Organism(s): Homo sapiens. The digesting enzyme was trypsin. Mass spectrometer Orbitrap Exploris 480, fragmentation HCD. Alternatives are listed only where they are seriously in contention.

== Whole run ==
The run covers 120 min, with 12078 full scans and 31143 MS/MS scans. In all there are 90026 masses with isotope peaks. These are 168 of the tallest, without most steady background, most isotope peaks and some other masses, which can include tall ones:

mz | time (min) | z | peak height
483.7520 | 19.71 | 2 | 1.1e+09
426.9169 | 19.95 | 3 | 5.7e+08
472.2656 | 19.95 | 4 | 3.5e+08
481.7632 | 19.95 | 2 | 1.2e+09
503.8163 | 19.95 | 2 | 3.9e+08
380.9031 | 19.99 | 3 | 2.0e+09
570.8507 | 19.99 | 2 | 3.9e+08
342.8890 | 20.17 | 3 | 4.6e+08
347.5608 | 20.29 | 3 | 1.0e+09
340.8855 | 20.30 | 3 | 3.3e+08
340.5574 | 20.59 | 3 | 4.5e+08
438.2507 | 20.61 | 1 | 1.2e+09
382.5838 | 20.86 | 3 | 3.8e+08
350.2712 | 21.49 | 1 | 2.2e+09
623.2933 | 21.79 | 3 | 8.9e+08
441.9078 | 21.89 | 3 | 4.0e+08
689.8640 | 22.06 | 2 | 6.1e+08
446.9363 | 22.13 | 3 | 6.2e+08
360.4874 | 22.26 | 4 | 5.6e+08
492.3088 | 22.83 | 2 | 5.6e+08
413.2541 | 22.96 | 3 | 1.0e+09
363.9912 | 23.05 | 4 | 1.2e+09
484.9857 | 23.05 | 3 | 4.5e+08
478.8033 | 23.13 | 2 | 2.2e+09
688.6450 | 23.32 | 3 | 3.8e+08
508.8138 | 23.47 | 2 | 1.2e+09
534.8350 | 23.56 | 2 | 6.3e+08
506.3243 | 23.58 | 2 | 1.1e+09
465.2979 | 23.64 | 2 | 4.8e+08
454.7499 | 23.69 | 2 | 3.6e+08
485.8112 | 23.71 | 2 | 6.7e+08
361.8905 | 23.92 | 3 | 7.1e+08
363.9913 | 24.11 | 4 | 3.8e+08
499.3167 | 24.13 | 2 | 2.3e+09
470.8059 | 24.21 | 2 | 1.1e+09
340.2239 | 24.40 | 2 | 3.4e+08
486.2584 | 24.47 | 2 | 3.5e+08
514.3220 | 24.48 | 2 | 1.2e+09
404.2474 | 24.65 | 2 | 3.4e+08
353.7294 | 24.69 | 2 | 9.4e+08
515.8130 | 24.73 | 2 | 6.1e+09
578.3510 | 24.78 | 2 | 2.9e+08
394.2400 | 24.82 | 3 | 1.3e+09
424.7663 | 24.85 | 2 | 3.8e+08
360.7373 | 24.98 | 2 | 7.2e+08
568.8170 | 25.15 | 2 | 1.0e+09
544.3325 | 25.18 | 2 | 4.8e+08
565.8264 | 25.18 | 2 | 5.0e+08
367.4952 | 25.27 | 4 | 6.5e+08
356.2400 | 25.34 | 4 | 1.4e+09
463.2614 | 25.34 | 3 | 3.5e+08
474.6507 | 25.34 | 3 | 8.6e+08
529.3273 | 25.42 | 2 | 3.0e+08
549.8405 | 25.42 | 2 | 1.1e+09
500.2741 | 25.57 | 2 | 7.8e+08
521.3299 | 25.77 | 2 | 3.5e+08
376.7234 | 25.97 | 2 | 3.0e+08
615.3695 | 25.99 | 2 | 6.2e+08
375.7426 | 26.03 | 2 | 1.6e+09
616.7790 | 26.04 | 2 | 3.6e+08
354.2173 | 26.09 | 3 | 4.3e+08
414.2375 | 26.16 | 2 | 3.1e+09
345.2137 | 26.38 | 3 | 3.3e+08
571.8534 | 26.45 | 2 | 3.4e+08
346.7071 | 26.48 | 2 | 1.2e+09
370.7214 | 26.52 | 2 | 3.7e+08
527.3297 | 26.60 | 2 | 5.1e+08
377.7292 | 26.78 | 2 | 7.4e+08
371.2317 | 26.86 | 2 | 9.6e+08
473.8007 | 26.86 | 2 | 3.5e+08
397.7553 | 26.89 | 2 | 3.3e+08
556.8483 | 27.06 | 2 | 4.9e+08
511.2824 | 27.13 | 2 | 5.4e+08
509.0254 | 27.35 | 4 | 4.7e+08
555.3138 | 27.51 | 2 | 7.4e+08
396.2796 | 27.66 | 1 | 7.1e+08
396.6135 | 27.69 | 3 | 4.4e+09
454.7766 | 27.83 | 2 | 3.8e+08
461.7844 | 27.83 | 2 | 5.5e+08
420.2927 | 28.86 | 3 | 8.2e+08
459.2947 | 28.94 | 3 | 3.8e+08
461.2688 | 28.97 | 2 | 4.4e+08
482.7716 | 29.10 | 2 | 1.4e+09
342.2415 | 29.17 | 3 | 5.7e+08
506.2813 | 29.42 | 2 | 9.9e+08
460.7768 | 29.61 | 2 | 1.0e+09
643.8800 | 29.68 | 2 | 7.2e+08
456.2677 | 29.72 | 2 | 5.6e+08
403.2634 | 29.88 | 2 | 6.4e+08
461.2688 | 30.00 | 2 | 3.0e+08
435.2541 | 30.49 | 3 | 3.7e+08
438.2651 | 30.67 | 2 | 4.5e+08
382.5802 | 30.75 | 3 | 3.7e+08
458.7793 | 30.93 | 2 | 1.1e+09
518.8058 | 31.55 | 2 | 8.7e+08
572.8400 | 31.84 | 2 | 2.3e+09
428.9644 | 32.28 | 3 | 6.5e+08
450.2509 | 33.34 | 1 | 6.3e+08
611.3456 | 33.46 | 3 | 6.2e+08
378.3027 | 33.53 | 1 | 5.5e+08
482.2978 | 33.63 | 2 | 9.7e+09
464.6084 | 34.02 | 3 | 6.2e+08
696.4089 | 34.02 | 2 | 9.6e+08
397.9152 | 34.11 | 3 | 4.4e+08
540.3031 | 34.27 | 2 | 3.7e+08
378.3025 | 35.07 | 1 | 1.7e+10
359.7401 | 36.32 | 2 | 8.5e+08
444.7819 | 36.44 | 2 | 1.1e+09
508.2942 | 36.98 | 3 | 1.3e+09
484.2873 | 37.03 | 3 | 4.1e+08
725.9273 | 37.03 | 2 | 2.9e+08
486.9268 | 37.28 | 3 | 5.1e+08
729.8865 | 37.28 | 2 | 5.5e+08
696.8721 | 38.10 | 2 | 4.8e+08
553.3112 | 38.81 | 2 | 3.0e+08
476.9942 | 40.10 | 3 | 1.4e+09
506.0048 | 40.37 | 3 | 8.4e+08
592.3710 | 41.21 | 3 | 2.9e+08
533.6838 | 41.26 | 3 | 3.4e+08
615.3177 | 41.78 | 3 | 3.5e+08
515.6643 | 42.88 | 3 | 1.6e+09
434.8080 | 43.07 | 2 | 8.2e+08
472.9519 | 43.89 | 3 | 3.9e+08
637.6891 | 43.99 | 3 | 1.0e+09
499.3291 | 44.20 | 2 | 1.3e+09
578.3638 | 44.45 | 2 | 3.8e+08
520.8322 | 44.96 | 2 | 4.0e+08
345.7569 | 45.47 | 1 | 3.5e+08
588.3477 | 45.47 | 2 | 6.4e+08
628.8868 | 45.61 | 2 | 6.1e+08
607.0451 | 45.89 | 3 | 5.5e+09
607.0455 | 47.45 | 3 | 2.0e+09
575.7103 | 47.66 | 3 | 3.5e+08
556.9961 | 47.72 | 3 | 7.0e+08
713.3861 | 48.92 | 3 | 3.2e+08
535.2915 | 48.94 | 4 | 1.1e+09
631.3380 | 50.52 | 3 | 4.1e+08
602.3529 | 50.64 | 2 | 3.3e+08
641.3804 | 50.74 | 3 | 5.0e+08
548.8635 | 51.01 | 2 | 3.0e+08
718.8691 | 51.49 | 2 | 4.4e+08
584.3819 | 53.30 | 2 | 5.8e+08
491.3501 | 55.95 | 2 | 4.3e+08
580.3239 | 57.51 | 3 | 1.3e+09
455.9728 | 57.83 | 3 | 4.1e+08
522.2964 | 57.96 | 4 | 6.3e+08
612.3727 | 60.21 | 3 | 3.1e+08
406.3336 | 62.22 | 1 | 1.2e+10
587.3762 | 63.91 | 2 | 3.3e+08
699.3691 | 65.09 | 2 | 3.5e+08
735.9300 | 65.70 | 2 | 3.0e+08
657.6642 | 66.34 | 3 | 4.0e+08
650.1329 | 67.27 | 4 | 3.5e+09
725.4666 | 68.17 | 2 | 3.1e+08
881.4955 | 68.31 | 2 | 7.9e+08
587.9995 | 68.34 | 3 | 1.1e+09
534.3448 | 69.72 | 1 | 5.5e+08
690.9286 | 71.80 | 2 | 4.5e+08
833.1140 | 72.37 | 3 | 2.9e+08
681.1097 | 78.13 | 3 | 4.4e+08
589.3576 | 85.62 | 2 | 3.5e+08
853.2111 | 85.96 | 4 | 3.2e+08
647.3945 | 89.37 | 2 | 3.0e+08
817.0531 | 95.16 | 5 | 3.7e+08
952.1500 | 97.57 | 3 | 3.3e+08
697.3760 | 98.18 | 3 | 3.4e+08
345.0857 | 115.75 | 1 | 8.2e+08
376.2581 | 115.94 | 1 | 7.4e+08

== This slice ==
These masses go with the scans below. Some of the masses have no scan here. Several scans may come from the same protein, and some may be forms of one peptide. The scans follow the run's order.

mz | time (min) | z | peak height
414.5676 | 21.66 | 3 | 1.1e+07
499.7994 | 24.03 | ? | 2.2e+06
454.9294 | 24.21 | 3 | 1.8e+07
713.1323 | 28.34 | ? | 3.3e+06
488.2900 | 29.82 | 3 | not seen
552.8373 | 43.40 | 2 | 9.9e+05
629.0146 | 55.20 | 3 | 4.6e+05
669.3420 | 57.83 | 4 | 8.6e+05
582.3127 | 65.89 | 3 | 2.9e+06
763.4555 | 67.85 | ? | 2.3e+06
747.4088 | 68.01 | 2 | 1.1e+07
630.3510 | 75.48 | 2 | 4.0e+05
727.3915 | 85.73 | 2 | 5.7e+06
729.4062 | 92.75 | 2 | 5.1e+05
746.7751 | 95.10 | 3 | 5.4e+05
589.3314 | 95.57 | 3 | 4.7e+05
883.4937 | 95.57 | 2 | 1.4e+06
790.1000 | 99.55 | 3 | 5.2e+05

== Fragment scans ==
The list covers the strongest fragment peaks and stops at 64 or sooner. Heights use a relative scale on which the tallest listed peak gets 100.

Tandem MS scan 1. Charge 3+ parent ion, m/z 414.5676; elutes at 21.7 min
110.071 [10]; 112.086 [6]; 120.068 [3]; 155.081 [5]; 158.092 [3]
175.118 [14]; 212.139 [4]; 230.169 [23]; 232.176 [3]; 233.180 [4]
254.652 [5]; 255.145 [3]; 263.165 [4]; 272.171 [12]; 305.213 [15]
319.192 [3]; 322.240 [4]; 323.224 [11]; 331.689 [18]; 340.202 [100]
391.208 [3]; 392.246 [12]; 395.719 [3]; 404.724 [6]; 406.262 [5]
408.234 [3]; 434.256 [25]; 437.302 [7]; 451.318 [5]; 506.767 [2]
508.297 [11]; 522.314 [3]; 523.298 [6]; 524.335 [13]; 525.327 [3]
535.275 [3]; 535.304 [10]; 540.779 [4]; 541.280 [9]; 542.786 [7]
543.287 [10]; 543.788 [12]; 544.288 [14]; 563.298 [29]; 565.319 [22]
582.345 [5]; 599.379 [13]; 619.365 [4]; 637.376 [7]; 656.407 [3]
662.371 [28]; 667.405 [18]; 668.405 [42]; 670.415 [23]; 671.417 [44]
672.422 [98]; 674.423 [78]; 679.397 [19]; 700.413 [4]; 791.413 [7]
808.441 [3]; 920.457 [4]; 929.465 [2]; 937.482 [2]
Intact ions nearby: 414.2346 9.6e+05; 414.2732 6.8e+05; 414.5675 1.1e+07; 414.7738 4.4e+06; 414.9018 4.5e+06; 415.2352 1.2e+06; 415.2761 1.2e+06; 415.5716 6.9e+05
Rank 1: (+304.21)-EEPGPRPR 99%
From: Protein phosphatase Slingshot homolog 3 (SSH3, Q8TE77)
Fragment annotation:
175.12	y1
272.17	y2
525.33	y4
263.17	y4++
582.35	y5
679.40	y6
340.20	y6++
808.44	y7
404.72	y7++
434.26	b1
563.30	b2
158.09	y1-NH3
255.15	y2-NH3
508.30	y4-NH3
254.65	y4-NH3++
565.32	y5-NH3
662.37	y6-NH3
331.69	y6-NH3++
791.41	y7-NH3
395.72	y7-H2O++
406.26	a1
535.30	a2
408.23	internal-PGPR
112.09	imm. R-NH3
305.21	intact tag

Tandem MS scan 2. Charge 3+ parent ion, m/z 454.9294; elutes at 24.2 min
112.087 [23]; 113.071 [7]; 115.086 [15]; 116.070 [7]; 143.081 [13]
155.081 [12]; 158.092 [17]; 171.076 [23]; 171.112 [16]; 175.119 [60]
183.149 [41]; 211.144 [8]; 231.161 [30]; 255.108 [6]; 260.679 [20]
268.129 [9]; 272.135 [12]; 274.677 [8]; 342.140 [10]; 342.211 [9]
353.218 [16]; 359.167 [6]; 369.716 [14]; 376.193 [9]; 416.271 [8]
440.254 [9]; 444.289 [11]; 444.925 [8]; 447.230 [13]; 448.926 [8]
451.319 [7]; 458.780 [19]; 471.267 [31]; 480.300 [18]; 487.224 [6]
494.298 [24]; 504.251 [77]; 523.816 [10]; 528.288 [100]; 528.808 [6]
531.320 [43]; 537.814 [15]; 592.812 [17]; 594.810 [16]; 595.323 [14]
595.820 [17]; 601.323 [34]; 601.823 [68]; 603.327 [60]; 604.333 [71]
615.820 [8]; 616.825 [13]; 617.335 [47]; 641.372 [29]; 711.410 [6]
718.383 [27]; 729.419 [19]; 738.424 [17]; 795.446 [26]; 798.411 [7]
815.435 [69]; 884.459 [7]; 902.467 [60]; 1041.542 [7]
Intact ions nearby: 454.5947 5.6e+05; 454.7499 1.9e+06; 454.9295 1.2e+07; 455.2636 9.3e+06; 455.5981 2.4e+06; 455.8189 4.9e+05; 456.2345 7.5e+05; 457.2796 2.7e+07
Rank 1: (+304.21)-RSPTLGASNR 99%
From: Myeloperoxidase (MPO, P05164)
Fragment annotation:
175.12	y1
376.19	y3
447.23	y4
504.25	y5
617.34	y6
718.38	y7
815.44	y8
902.47	y9
231.16	b1++
274.68	b2++
458.78	b6++
494.30	b7++
537.81	b8++
158.09	y1-NH3
272.14	y2-NH3
359.17	y3-NH3
487.22	y5-NH3
798.41	y8-NH3
884.46	y9-H2O
531.32	b2-NH3
729.42	b4-NH3
528.81	b8-H2O++
448.93	prec-H2O+++
171.11	internal-LG
112.09	imm. R-NH3

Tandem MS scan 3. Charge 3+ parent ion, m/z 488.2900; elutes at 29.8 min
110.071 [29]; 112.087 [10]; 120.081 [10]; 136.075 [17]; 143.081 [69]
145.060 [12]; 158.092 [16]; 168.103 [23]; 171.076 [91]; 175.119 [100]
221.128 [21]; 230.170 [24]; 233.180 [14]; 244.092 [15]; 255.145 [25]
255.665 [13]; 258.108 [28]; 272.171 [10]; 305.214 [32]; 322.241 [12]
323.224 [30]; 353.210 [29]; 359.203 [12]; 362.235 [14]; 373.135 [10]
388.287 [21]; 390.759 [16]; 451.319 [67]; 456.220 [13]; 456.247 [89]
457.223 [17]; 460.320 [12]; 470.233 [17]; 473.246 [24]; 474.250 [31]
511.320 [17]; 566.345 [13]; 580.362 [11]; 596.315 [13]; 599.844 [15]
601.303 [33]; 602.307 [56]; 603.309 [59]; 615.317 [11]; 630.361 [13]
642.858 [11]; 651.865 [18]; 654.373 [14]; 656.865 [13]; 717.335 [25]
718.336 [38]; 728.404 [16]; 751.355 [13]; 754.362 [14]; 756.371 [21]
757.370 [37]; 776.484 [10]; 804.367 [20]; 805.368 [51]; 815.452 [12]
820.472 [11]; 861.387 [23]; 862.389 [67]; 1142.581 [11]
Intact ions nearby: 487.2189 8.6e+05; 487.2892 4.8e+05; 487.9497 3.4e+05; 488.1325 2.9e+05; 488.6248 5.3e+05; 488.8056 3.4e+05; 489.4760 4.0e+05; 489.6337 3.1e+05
Rank 1: no confident match

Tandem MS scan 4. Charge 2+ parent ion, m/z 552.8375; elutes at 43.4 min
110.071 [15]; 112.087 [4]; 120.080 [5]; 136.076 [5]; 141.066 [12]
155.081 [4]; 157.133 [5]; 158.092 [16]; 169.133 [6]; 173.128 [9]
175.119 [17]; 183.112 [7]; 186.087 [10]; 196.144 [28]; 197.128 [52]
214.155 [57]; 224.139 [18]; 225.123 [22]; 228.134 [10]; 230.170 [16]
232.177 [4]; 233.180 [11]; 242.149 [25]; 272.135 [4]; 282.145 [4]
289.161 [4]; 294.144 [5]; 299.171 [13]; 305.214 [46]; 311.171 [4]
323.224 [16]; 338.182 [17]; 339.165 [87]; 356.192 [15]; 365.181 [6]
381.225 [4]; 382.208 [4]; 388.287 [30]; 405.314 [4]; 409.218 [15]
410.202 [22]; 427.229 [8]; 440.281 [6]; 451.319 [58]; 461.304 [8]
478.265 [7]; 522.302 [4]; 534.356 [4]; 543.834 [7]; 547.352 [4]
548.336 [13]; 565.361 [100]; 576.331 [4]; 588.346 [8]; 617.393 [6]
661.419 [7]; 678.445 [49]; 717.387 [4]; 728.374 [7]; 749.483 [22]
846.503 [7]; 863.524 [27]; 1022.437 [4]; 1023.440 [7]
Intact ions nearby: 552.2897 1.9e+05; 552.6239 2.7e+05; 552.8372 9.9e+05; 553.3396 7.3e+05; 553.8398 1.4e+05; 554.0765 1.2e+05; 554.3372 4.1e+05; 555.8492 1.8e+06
Rank 1: QLNALNK(+304.21) 99%
From: Aldo-keto reductase family 1 member A1 (AKR1A1, P14550) (or a close relative)
Fragment annotation:
451.32	y1
565.36	y2
678.45	y3
749.48	y4
863.52	y5
242.15	b2
356.19	b3
427.23	b4
547.35	y2-H2O
548.34	y2-NH3
661.42	y3-NH3
846.50	y5-NH3
224.14	b2-H2O
225.12	b2-NH3
338.18	b3-H2O
339.17	b3-NH3
409.22	b4-H2O
410.20	b4-NH3
522.30	b5-H2O
214.16	a2
543.83	prec-H2O++
158.09	internal-NA-CO
186.09	internal-NA
228.13	internal-LN
299.17	internal-LNA
305.21	intact tag

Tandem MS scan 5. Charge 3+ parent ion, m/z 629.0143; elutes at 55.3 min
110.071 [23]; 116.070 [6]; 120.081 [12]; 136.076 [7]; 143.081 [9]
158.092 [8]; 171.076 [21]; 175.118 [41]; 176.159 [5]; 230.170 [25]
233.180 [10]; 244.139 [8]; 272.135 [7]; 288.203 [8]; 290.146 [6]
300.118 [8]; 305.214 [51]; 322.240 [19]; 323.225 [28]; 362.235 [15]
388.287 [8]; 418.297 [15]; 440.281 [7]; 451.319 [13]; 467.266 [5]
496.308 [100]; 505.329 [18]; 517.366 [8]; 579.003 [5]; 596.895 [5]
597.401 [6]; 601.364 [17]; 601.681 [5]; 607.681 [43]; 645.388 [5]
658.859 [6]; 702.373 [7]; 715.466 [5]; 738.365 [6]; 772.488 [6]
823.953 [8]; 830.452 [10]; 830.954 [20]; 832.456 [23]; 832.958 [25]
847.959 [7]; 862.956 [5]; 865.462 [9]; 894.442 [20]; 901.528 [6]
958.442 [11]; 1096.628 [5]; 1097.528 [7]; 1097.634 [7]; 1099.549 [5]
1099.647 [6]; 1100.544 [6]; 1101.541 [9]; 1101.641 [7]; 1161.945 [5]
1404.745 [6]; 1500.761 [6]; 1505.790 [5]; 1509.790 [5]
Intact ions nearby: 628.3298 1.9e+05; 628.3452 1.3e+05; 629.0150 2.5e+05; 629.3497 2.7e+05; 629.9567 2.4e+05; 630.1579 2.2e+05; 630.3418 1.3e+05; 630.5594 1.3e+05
Rank 1: none found

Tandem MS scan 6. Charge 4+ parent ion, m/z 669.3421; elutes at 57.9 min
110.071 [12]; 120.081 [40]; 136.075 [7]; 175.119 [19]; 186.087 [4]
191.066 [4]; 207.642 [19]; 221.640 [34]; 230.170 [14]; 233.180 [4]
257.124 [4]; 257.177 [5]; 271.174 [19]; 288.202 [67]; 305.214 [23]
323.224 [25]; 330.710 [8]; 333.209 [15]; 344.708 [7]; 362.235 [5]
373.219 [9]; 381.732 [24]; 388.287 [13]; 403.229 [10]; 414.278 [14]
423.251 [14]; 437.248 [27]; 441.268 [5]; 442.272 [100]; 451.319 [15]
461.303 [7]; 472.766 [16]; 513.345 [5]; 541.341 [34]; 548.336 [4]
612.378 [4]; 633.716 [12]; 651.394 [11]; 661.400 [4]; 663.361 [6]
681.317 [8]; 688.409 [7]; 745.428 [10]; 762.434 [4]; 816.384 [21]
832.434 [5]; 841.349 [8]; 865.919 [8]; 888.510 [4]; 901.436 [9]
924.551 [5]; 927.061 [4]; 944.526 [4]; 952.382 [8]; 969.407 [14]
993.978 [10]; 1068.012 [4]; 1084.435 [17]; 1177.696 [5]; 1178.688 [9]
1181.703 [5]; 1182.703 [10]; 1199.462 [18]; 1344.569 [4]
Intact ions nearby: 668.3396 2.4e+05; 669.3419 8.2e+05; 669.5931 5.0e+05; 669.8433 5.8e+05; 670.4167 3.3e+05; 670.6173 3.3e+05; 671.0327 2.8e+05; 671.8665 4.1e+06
Rank 1: (+304.21)-HVFGQAVK(+304.21)N(+0.98)DQC(+57.02)YDDIR 99%
From: Coronin-1C (CORO1C, Q9ULV4)
Fragment annotation:
175.12	y1
288.20	y2
403.23	y3
681.32	y5
841.35	y6
969.41	y7
1084.44	y8
1199.46	y9
816.38	y10++
865.92	y11++
901.44	y12++
993.98	y14++
442.27	b1
221.64	b1++
541.34	b2
271.17	b2++
688.41	b3
344.71	b3++
745.43	b4
373.22	b4++
437.25	b5++
944.53	b6
472.77	b6++
952.38	y7-NH3
414.28	a1
513.35	a2
186.09	internal-GQ
257.12	internal-GQA
548.34	internal-K(+304.21)N(+0.98)
663.36	internal-K(+304.21)N(+0.98)D
762.43	internal-VK(+304.21)N(+0.98)D
110.07	imm. H
120.08	imm. F
136.08	imm. Y
305.21	intact tag

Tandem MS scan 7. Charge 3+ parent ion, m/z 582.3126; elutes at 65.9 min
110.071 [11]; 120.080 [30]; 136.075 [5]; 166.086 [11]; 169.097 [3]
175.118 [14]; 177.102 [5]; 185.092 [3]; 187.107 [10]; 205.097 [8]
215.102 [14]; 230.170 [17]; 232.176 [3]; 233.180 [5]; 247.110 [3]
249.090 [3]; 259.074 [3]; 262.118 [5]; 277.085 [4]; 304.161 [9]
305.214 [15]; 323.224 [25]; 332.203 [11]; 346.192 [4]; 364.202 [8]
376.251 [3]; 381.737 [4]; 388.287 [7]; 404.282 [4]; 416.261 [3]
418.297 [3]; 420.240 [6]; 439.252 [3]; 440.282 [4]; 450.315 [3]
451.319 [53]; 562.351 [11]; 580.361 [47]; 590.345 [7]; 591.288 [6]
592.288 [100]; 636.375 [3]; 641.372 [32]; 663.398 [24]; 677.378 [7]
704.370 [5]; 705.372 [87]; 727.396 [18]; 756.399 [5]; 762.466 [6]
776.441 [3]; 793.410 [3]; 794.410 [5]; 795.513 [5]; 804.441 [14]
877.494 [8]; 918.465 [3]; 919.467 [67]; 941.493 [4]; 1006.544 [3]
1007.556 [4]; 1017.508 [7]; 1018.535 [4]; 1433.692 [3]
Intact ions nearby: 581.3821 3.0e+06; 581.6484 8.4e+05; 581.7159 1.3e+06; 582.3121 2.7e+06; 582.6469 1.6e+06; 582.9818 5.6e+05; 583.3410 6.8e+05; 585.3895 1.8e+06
Rank 1: (+304.21)-DGDIVDVM(+15.99)EK(+304.21) 99%
From: Sorbin and SH3 domain-containing protein 1 (SORBS1, Q9BX66)
Fragment annotation:
451.32	y1
580.36	y2
727.40	y3
364.20	y3++
941.49	y5
420.24	b1
592.29	b3
705.37	b4
804.44	b5
919.47	b6
1018.54	b7
562.35	y2-H2O
663.40	y3-CH4SO
332.20	y3-CH4SO++
762.47	y4-CH4SO
877.49	y5-CH4SO
677.38	a4
776.44	a5
187.11	internal-VD-CO
215.10	internal-VD
247.11	internal-VM(+15.99)
249.09	internal-M(+15.99)E-CO
259.07	internal-M(+15.99)E-H2O
277.09	internal-M(+15.99)E
305.21	intact tag

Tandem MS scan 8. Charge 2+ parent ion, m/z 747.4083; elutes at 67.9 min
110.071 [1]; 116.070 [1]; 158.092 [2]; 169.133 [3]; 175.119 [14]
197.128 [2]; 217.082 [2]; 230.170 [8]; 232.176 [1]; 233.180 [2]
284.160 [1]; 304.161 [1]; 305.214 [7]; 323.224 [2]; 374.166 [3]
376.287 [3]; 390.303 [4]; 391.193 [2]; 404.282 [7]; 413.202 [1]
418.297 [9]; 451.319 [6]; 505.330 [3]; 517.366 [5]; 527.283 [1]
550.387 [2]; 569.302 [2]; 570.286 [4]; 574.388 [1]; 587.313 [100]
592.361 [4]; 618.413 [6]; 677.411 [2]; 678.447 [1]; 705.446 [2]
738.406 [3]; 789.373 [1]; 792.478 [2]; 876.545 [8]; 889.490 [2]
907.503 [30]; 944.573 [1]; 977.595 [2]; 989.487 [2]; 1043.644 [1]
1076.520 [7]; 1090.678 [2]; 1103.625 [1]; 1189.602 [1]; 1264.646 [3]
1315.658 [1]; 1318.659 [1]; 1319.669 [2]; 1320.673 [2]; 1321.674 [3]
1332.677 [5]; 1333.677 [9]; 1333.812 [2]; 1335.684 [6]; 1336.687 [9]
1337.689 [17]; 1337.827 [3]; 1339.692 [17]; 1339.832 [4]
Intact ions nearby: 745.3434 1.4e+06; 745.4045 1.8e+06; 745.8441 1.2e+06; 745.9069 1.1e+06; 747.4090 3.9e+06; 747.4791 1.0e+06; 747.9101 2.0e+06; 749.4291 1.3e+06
Rank 1: (+304.21)-LSSLSDPVSER 99%
From: Sorbin and SH3 domain-containing protein 1 (SORBS1, Q9BX66)
Fragment annotation:
175.12	y1
304.16	y2
391.19	y3
587.31	y5
789.37	y7
989.49	y9
1076.52	y10
418.30	b1
505.33	b2
592.36	b3
705.45	b4
792.48	b5
907.50	b6
1103.63	b8
158.09	y1-NH3
374.17	y3-NH3
569.30	y5-H2O
570.29	y5-NH3
889.49	b6-H2O
390.30	a1
738.41	prec-H2O++
169.13	internal-PV-CO
197.13	internal-PV
217.08	internal-SE
284.16	internal-PVS
413.20	internal-LSDP
305.21	intact tag

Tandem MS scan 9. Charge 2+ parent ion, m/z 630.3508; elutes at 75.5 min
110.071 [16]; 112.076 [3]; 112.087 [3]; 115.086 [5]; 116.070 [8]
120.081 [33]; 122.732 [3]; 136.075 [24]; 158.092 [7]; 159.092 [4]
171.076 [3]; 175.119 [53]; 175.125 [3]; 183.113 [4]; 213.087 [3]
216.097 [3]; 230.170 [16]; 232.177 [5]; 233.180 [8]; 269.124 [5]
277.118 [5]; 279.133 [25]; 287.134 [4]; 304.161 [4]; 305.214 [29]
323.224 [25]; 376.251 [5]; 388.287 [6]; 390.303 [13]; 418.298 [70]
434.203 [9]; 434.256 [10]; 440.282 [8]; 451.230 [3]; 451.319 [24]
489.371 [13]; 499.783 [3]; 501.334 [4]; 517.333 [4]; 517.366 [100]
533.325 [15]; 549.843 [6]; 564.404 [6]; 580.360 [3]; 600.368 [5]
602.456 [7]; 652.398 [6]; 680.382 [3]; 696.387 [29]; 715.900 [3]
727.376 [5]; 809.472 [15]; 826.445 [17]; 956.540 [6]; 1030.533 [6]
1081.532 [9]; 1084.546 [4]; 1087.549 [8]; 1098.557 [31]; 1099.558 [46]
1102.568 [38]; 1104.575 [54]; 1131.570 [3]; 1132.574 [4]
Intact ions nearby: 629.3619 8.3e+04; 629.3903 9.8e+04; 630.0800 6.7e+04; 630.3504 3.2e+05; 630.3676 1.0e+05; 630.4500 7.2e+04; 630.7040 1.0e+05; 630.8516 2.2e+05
Rank 1: (+304.21)-EVYLFER 99%
From: Vacuolar protein sorting-associated protein 45 (VPS45, Q9NRW7)
Fragment annotation:
175.12	y1
304.16	y2
451.23	y3
727.38	y5
826.45	y6
434.26	b1
533.33	b2
696.39	b3
809.47	b4
956.54	b5
158.09	y1-NH3
287.13	y2-NH3
434.20	y3-NH3
112.09	imm. R-NH3
120.08	imm. F
136.08	imm. Y
305.21	intact tag

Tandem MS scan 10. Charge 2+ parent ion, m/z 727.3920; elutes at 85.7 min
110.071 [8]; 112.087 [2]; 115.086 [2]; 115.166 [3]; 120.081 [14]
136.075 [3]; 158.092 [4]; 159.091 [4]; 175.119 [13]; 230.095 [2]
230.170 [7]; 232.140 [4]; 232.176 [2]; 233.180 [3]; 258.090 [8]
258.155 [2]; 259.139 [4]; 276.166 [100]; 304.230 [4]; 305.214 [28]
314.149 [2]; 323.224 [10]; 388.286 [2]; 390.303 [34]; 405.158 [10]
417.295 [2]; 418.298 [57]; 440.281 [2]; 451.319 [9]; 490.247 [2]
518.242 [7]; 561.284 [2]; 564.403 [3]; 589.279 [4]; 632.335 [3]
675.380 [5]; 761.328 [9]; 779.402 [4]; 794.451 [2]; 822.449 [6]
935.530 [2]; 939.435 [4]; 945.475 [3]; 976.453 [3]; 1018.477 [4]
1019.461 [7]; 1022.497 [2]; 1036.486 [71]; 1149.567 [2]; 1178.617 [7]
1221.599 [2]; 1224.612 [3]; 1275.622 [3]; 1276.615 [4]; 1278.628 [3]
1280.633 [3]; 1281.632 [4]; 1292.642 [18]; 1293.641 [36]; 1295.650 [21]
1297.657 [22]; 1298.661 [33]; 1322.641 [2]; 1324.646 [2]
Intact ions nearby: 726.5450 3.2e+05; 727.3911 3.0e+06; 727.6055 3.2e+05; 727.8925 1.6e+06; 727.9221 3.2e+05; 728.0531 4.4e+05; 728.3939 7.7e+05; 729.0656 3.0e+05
Rank 1: (+304.21)-IPC(+57.02)FLAGDTR 99%
From: Myeloperoxidase (MPO, P05164) (or a close relative)
Fragment annotation:
175.12	y1
276.17	y2
632.34	y6
779.40	y7
939.44	y8
1036.49	y9
418.30	b1
675.38	b3
822.45	b4
935.53	b5
1178.62	b8
158.09	y1-NH3
258.16	y2-H2O
259.14	y2-NH3
1018.48	y9-H2O
1019.46	y9-NH3
390.30	a1
794.45	a4
230.10	internal-PC(+57.02)-CO
258.09	internal-PC(+57.02)
405.16	internal-PC(+57.02)F
518.24	internal-PC(+57.02)FL
589.28	internal-PC(+57.02)FLA
112.09	imm. R-NH3
120.08	imm. F
305.21	intact tag

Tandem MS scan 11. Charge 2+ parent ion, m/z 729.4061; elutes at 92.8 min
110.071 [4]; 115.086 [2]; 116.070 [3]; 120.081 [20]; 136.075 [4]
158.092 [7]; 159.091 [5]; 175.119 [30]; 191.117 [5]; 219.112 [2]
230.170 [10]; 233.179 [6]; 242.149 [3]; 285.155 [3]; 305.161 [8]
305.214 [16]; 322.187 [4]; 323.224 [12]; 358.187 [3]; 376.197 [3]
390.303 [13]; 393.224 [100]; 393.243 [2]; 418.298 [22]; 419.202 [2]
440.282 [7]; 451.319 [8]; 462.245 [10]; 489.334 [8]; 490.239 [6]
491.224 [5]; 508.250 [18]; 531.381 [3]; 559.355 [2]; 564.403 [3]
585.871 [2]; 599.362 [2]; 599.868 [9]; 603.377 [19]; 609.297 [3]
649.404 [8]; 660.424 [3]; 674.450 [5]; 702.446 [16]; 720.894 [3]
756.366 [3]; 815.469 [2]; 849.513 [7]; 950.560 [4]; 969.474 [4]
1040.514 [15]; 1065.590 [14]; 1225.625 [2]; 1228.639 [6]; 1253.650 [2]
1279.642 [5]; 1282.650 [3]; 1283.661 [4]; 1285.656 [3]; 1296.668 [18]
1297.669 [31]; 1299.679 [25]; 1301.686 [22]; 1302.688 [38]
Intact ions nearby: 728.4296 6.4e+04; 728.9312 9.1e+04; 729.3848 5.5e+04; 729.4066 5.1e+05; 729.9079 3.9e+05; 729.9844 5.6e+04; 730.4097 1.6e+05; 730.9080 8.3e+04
Rank 1: (+304.21)-IANVFTN(+0.98)AFR 99%
From: Myeloperoxidase (MPO, P05164)
Fragment annotation:
175.12	y1
322.19	y2
393.22	y3
508.25	y4
609.30	y5
756.37	y6
969.47	y8
1040.51	y9
418.30	b1
489.33	b2
603.38	b3
702.45	b4
849.51	b5
950.56	b6
1065.59	b7
158.09	y1-NH3
305.16	y2-NH3
376.20	y3-NH3
490.24	y4-H2O
491.22	y4-NH3
390.30	a1
674.45	a4
720.89	prec-NH3++
191.12	internal-AF-CO
219.11	internal-AF
285.16	internal-ANV
120.08	imm. F
305.21	intact tag

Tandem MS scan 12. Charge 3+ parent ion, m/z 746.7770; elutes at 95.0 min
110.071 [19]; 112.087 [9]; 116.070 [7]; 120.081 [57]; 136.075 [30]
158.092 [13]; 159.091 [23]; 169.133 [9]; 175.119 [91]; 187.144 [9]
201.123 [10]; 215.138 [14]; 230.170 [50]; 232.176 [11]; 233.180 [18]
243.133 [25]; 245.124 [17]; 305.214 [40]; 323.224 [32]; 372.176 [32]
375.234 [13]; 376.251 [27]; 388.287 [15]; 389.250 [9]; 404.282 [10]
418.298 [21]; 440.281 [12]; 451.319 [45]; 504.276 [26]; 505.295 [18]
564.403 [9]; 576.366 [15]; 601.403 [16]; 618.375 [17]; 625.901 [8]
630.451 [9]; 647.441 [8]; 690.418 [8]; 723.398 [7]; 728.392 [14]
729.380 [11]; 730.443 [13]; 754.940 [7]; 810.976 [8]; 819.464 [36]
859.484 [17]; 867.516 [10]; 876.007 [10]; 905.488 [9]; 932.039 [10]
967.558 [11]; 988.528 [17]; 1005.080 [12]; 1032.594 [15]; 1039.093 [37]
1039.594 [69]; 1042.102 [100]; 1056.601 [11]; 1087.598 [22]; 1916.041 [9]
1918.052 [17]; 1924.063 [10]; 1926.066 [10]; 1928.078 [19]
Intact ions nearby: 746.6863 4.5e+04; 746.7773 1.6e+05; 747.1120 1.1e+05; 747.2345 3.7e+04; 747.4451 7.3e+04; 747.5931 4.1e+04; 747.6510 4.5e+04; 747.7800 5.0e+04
Rank 1: (+304.21)-AELTK(+304.21)VEEEIVTLR 99%
From: Tumor protein D54 (TPD52L2, O43399)
Fragment annotation:
175.12	y1
389.25	y3
601.40	y5
730.44	y6
859.48	y7
988.53	y8
1087.60	y9
810.98	y11++
867.52	y12++
932.04	y13++
376.25	b1
505.30	b2
618.38	b3
576.37	b5++
625.90	b6++
690.42	b7++
754.94	b8++
819.46	b9++
876.01	b10++
158.09	y1-NH3
967.56	b12-NH3++
372.18	internal-EEI
647.44	internal-LTK(+304.21)
112.09	imm. R-NH3
305.21	intact tag

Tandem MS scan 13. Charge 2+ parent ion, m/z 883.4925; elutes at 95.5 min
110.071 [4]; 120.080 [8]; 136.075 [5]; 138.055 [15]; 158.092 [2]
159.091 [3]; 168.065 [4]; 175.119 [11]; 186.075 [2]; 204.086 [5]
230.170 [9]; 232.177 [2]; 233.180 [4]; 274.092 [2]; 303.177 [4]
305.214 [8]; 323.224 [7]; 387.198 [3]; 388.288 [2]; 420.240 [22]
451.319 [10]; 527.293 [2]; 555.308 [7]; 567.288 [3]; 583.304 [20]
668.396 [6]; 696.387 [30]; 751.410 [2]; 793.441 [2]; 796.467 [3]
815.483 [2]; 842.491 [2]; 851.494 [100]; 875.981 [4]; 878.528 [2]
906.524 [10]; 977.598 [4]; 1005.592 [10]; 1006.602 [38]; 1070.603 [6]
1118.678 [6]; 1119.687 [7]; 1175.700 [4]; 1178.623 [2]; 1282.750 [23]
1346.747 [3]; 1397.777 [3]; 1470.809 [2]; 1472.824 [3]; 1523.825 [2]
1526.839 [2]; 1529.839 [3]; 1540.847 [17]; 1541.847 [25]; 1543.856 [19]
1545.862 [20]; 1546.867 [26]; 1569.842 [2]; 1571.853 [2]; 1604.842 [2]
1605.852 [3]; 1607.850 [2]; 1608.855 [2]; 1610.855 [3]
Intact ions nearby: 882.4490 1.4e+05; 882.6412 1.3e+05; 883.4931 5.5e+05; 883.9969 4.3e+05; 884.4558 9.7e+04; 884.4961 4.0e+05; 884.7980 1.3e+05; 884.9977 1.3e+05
Rank 1: (+304.21)-DYLPLVLGPTAM(+15.99)R 99%
From: Myeloperoxidase (MPO, P05164)
Fragment annotation:
175.12	y1
1070.60	y10
1346.75	y12
420.24	b1
583.30	b2
696.39	b3
793.44	b4
906.52	b5
1005.59	b6
1118.68	b7
1175.70	b8
158.09	y1-NH3
796.47	y8-CH4SO
1006.60	y10-CH4SO
527.29	y10-NH3++
1119.69	y11-CH4SO
1282.75	y12-CH4SO
555.31	a2
668.40	a3
878.53	a5
977.60	a6
851.49	prec-CH4SO++
136.08	imm. Y
305.21	intact tag

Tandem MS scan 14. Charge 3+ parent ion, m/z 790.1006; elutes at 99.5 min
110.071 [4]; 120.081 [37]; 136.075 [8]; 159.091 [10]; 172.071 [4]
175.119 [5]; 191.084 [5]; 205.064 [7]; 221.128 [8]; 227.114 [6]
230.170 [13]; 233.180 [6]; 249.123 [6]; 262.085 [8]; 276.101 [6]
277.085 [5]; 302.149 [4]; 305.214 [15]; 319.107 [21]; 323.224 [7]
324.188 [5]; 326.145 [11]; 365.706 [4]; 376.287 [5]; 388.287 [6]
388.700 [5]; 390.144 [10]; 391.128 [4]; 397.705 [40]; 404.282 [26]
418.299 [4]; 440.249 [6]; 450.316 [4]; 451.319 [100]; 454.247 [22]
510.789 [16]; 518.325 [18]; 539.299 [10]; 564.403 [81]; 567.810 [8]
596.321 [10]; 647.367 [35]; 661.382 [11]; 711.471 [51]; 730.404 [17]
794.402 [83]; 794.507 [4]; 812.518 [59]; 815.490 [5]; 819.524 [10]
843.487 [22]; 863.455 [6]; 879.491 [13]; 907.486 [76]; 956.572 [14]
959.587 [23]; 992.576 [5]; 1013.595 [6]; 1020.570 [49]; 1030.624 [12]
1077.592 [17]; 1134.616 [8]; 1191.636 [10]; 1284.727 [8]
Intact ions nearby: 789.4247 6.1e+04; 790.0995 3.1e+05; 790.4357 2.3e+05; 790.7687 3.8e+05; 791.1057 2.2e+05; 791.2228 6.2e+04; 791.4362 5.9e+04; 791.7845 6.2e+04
Rank 1: (+304.21)-VNEM(+15.99)IIGGGM(+15.99)AFTFLK(+304.21) 99%
From: Phosphoglycerate kinase 1 (PGK1, P00558)
Fragment annotation:
451.32	y1
564.40	y2
711.47	y3
812.52	y4
959.59	y5
1030.62	y6
404.28	b1
518.33	b2
647.37	b3
794.40	b4
907.49	b5
1020.57	b6
1077.59	b7
1134.62	b8
1191.64	b9
794.51	y4-H2O
1013.60	y6-NH3
1284.73	y10-CH4SO
730.40	b4-CH4SO
843.49	b5-CH4SO
956.57	b6-CH4SO
376.29	a1
879.49	a5
992.58	a6
172.07	internal-GGG
205.06	internal-GM(+15.99)
221.13	internal-FT-CO
249.12	internal-FT
262.09	internal-GGM(+15.99)
276.10	internal-GM(+15.99)A
277.09	internal-EM(+15.99)
319.11	internal-GGGM(+15.99)
391.13	internal-NEM(+15.99)
120.08	imm. F
305.21	intact tag

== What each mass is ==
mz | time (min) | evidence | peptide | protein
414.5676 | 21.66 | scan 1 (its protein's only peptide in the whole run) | (+304.21)-EEPGPRPR | SSH3 (rests on one peptide)
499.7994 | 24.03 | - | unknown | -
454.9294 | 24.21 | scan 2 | (+304.21)-RSPTLGASNR | MPO
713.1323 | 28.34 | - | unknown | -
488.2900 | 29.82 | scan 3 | unknown | -
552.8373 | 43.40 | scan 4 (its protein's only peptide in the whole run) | QLNALNK(+304.21) | AKR1A1 (or a close relative) (rests on one peptide)
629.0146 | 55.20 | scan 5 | unknown | -
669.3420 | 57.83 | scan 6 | (+304.21)-HVFGQAVK(+304.21)N(+0.98)DQC(+57.02)YDDIR | CORO1C
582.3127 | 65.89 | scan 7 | (+304.21)-DGDIVDVM(+15.99)EK(+304.21) | SORBS1
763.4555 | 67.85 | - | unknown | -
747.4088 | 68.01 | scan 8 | (+304.21)-LSSLSDPVSER | SORBS1
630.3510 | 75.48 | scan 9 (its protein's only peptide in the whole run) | (+304.21)-EVYLFER | VPS45 (rests on one peptide)
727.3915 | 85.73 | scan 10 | (+304.21)-IPC(+57.02)FLAGDTR | MPO (or a close relative)
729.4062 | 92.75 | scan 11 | (+304.21)-IANVFTN(+0.98)AFR | MPO
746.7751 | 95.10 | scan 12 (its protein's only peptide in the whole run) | (+304.21)-AELTK(+304.21)VEEEIVTLR | TPD52L2 (rests on one peptide)
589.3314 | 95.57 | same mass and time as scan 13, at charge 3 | (+304.21)-DYLPLVLGPTAM(+15.99)R | MPO
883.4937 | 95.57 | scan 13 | (+304.21)-DYLPLVLGPTAM(+15.99)R | MPO
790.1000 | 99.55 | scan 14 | (+304.21)-VNEM(+15.99)IIGGGM(+15.99)AFTFLK(+304.21) | PGK1

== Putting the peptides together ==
- Scans 2, 10, 11 and 13: 4 peptides of Myeloperoxidase (MPO, P05164). These scans cover residues 184-193, 396-405, 461-473 and 490-499 of its 745 residues. 1 of the peptides could also come from a close relative.
- Scans 7 and 8: 2 peptides of Sorbin and SH3 domain-containing protein 1 (SORBS1, Q9BX66). These scans cover residues 324-334 and 1254-1263 of its 1292 residues.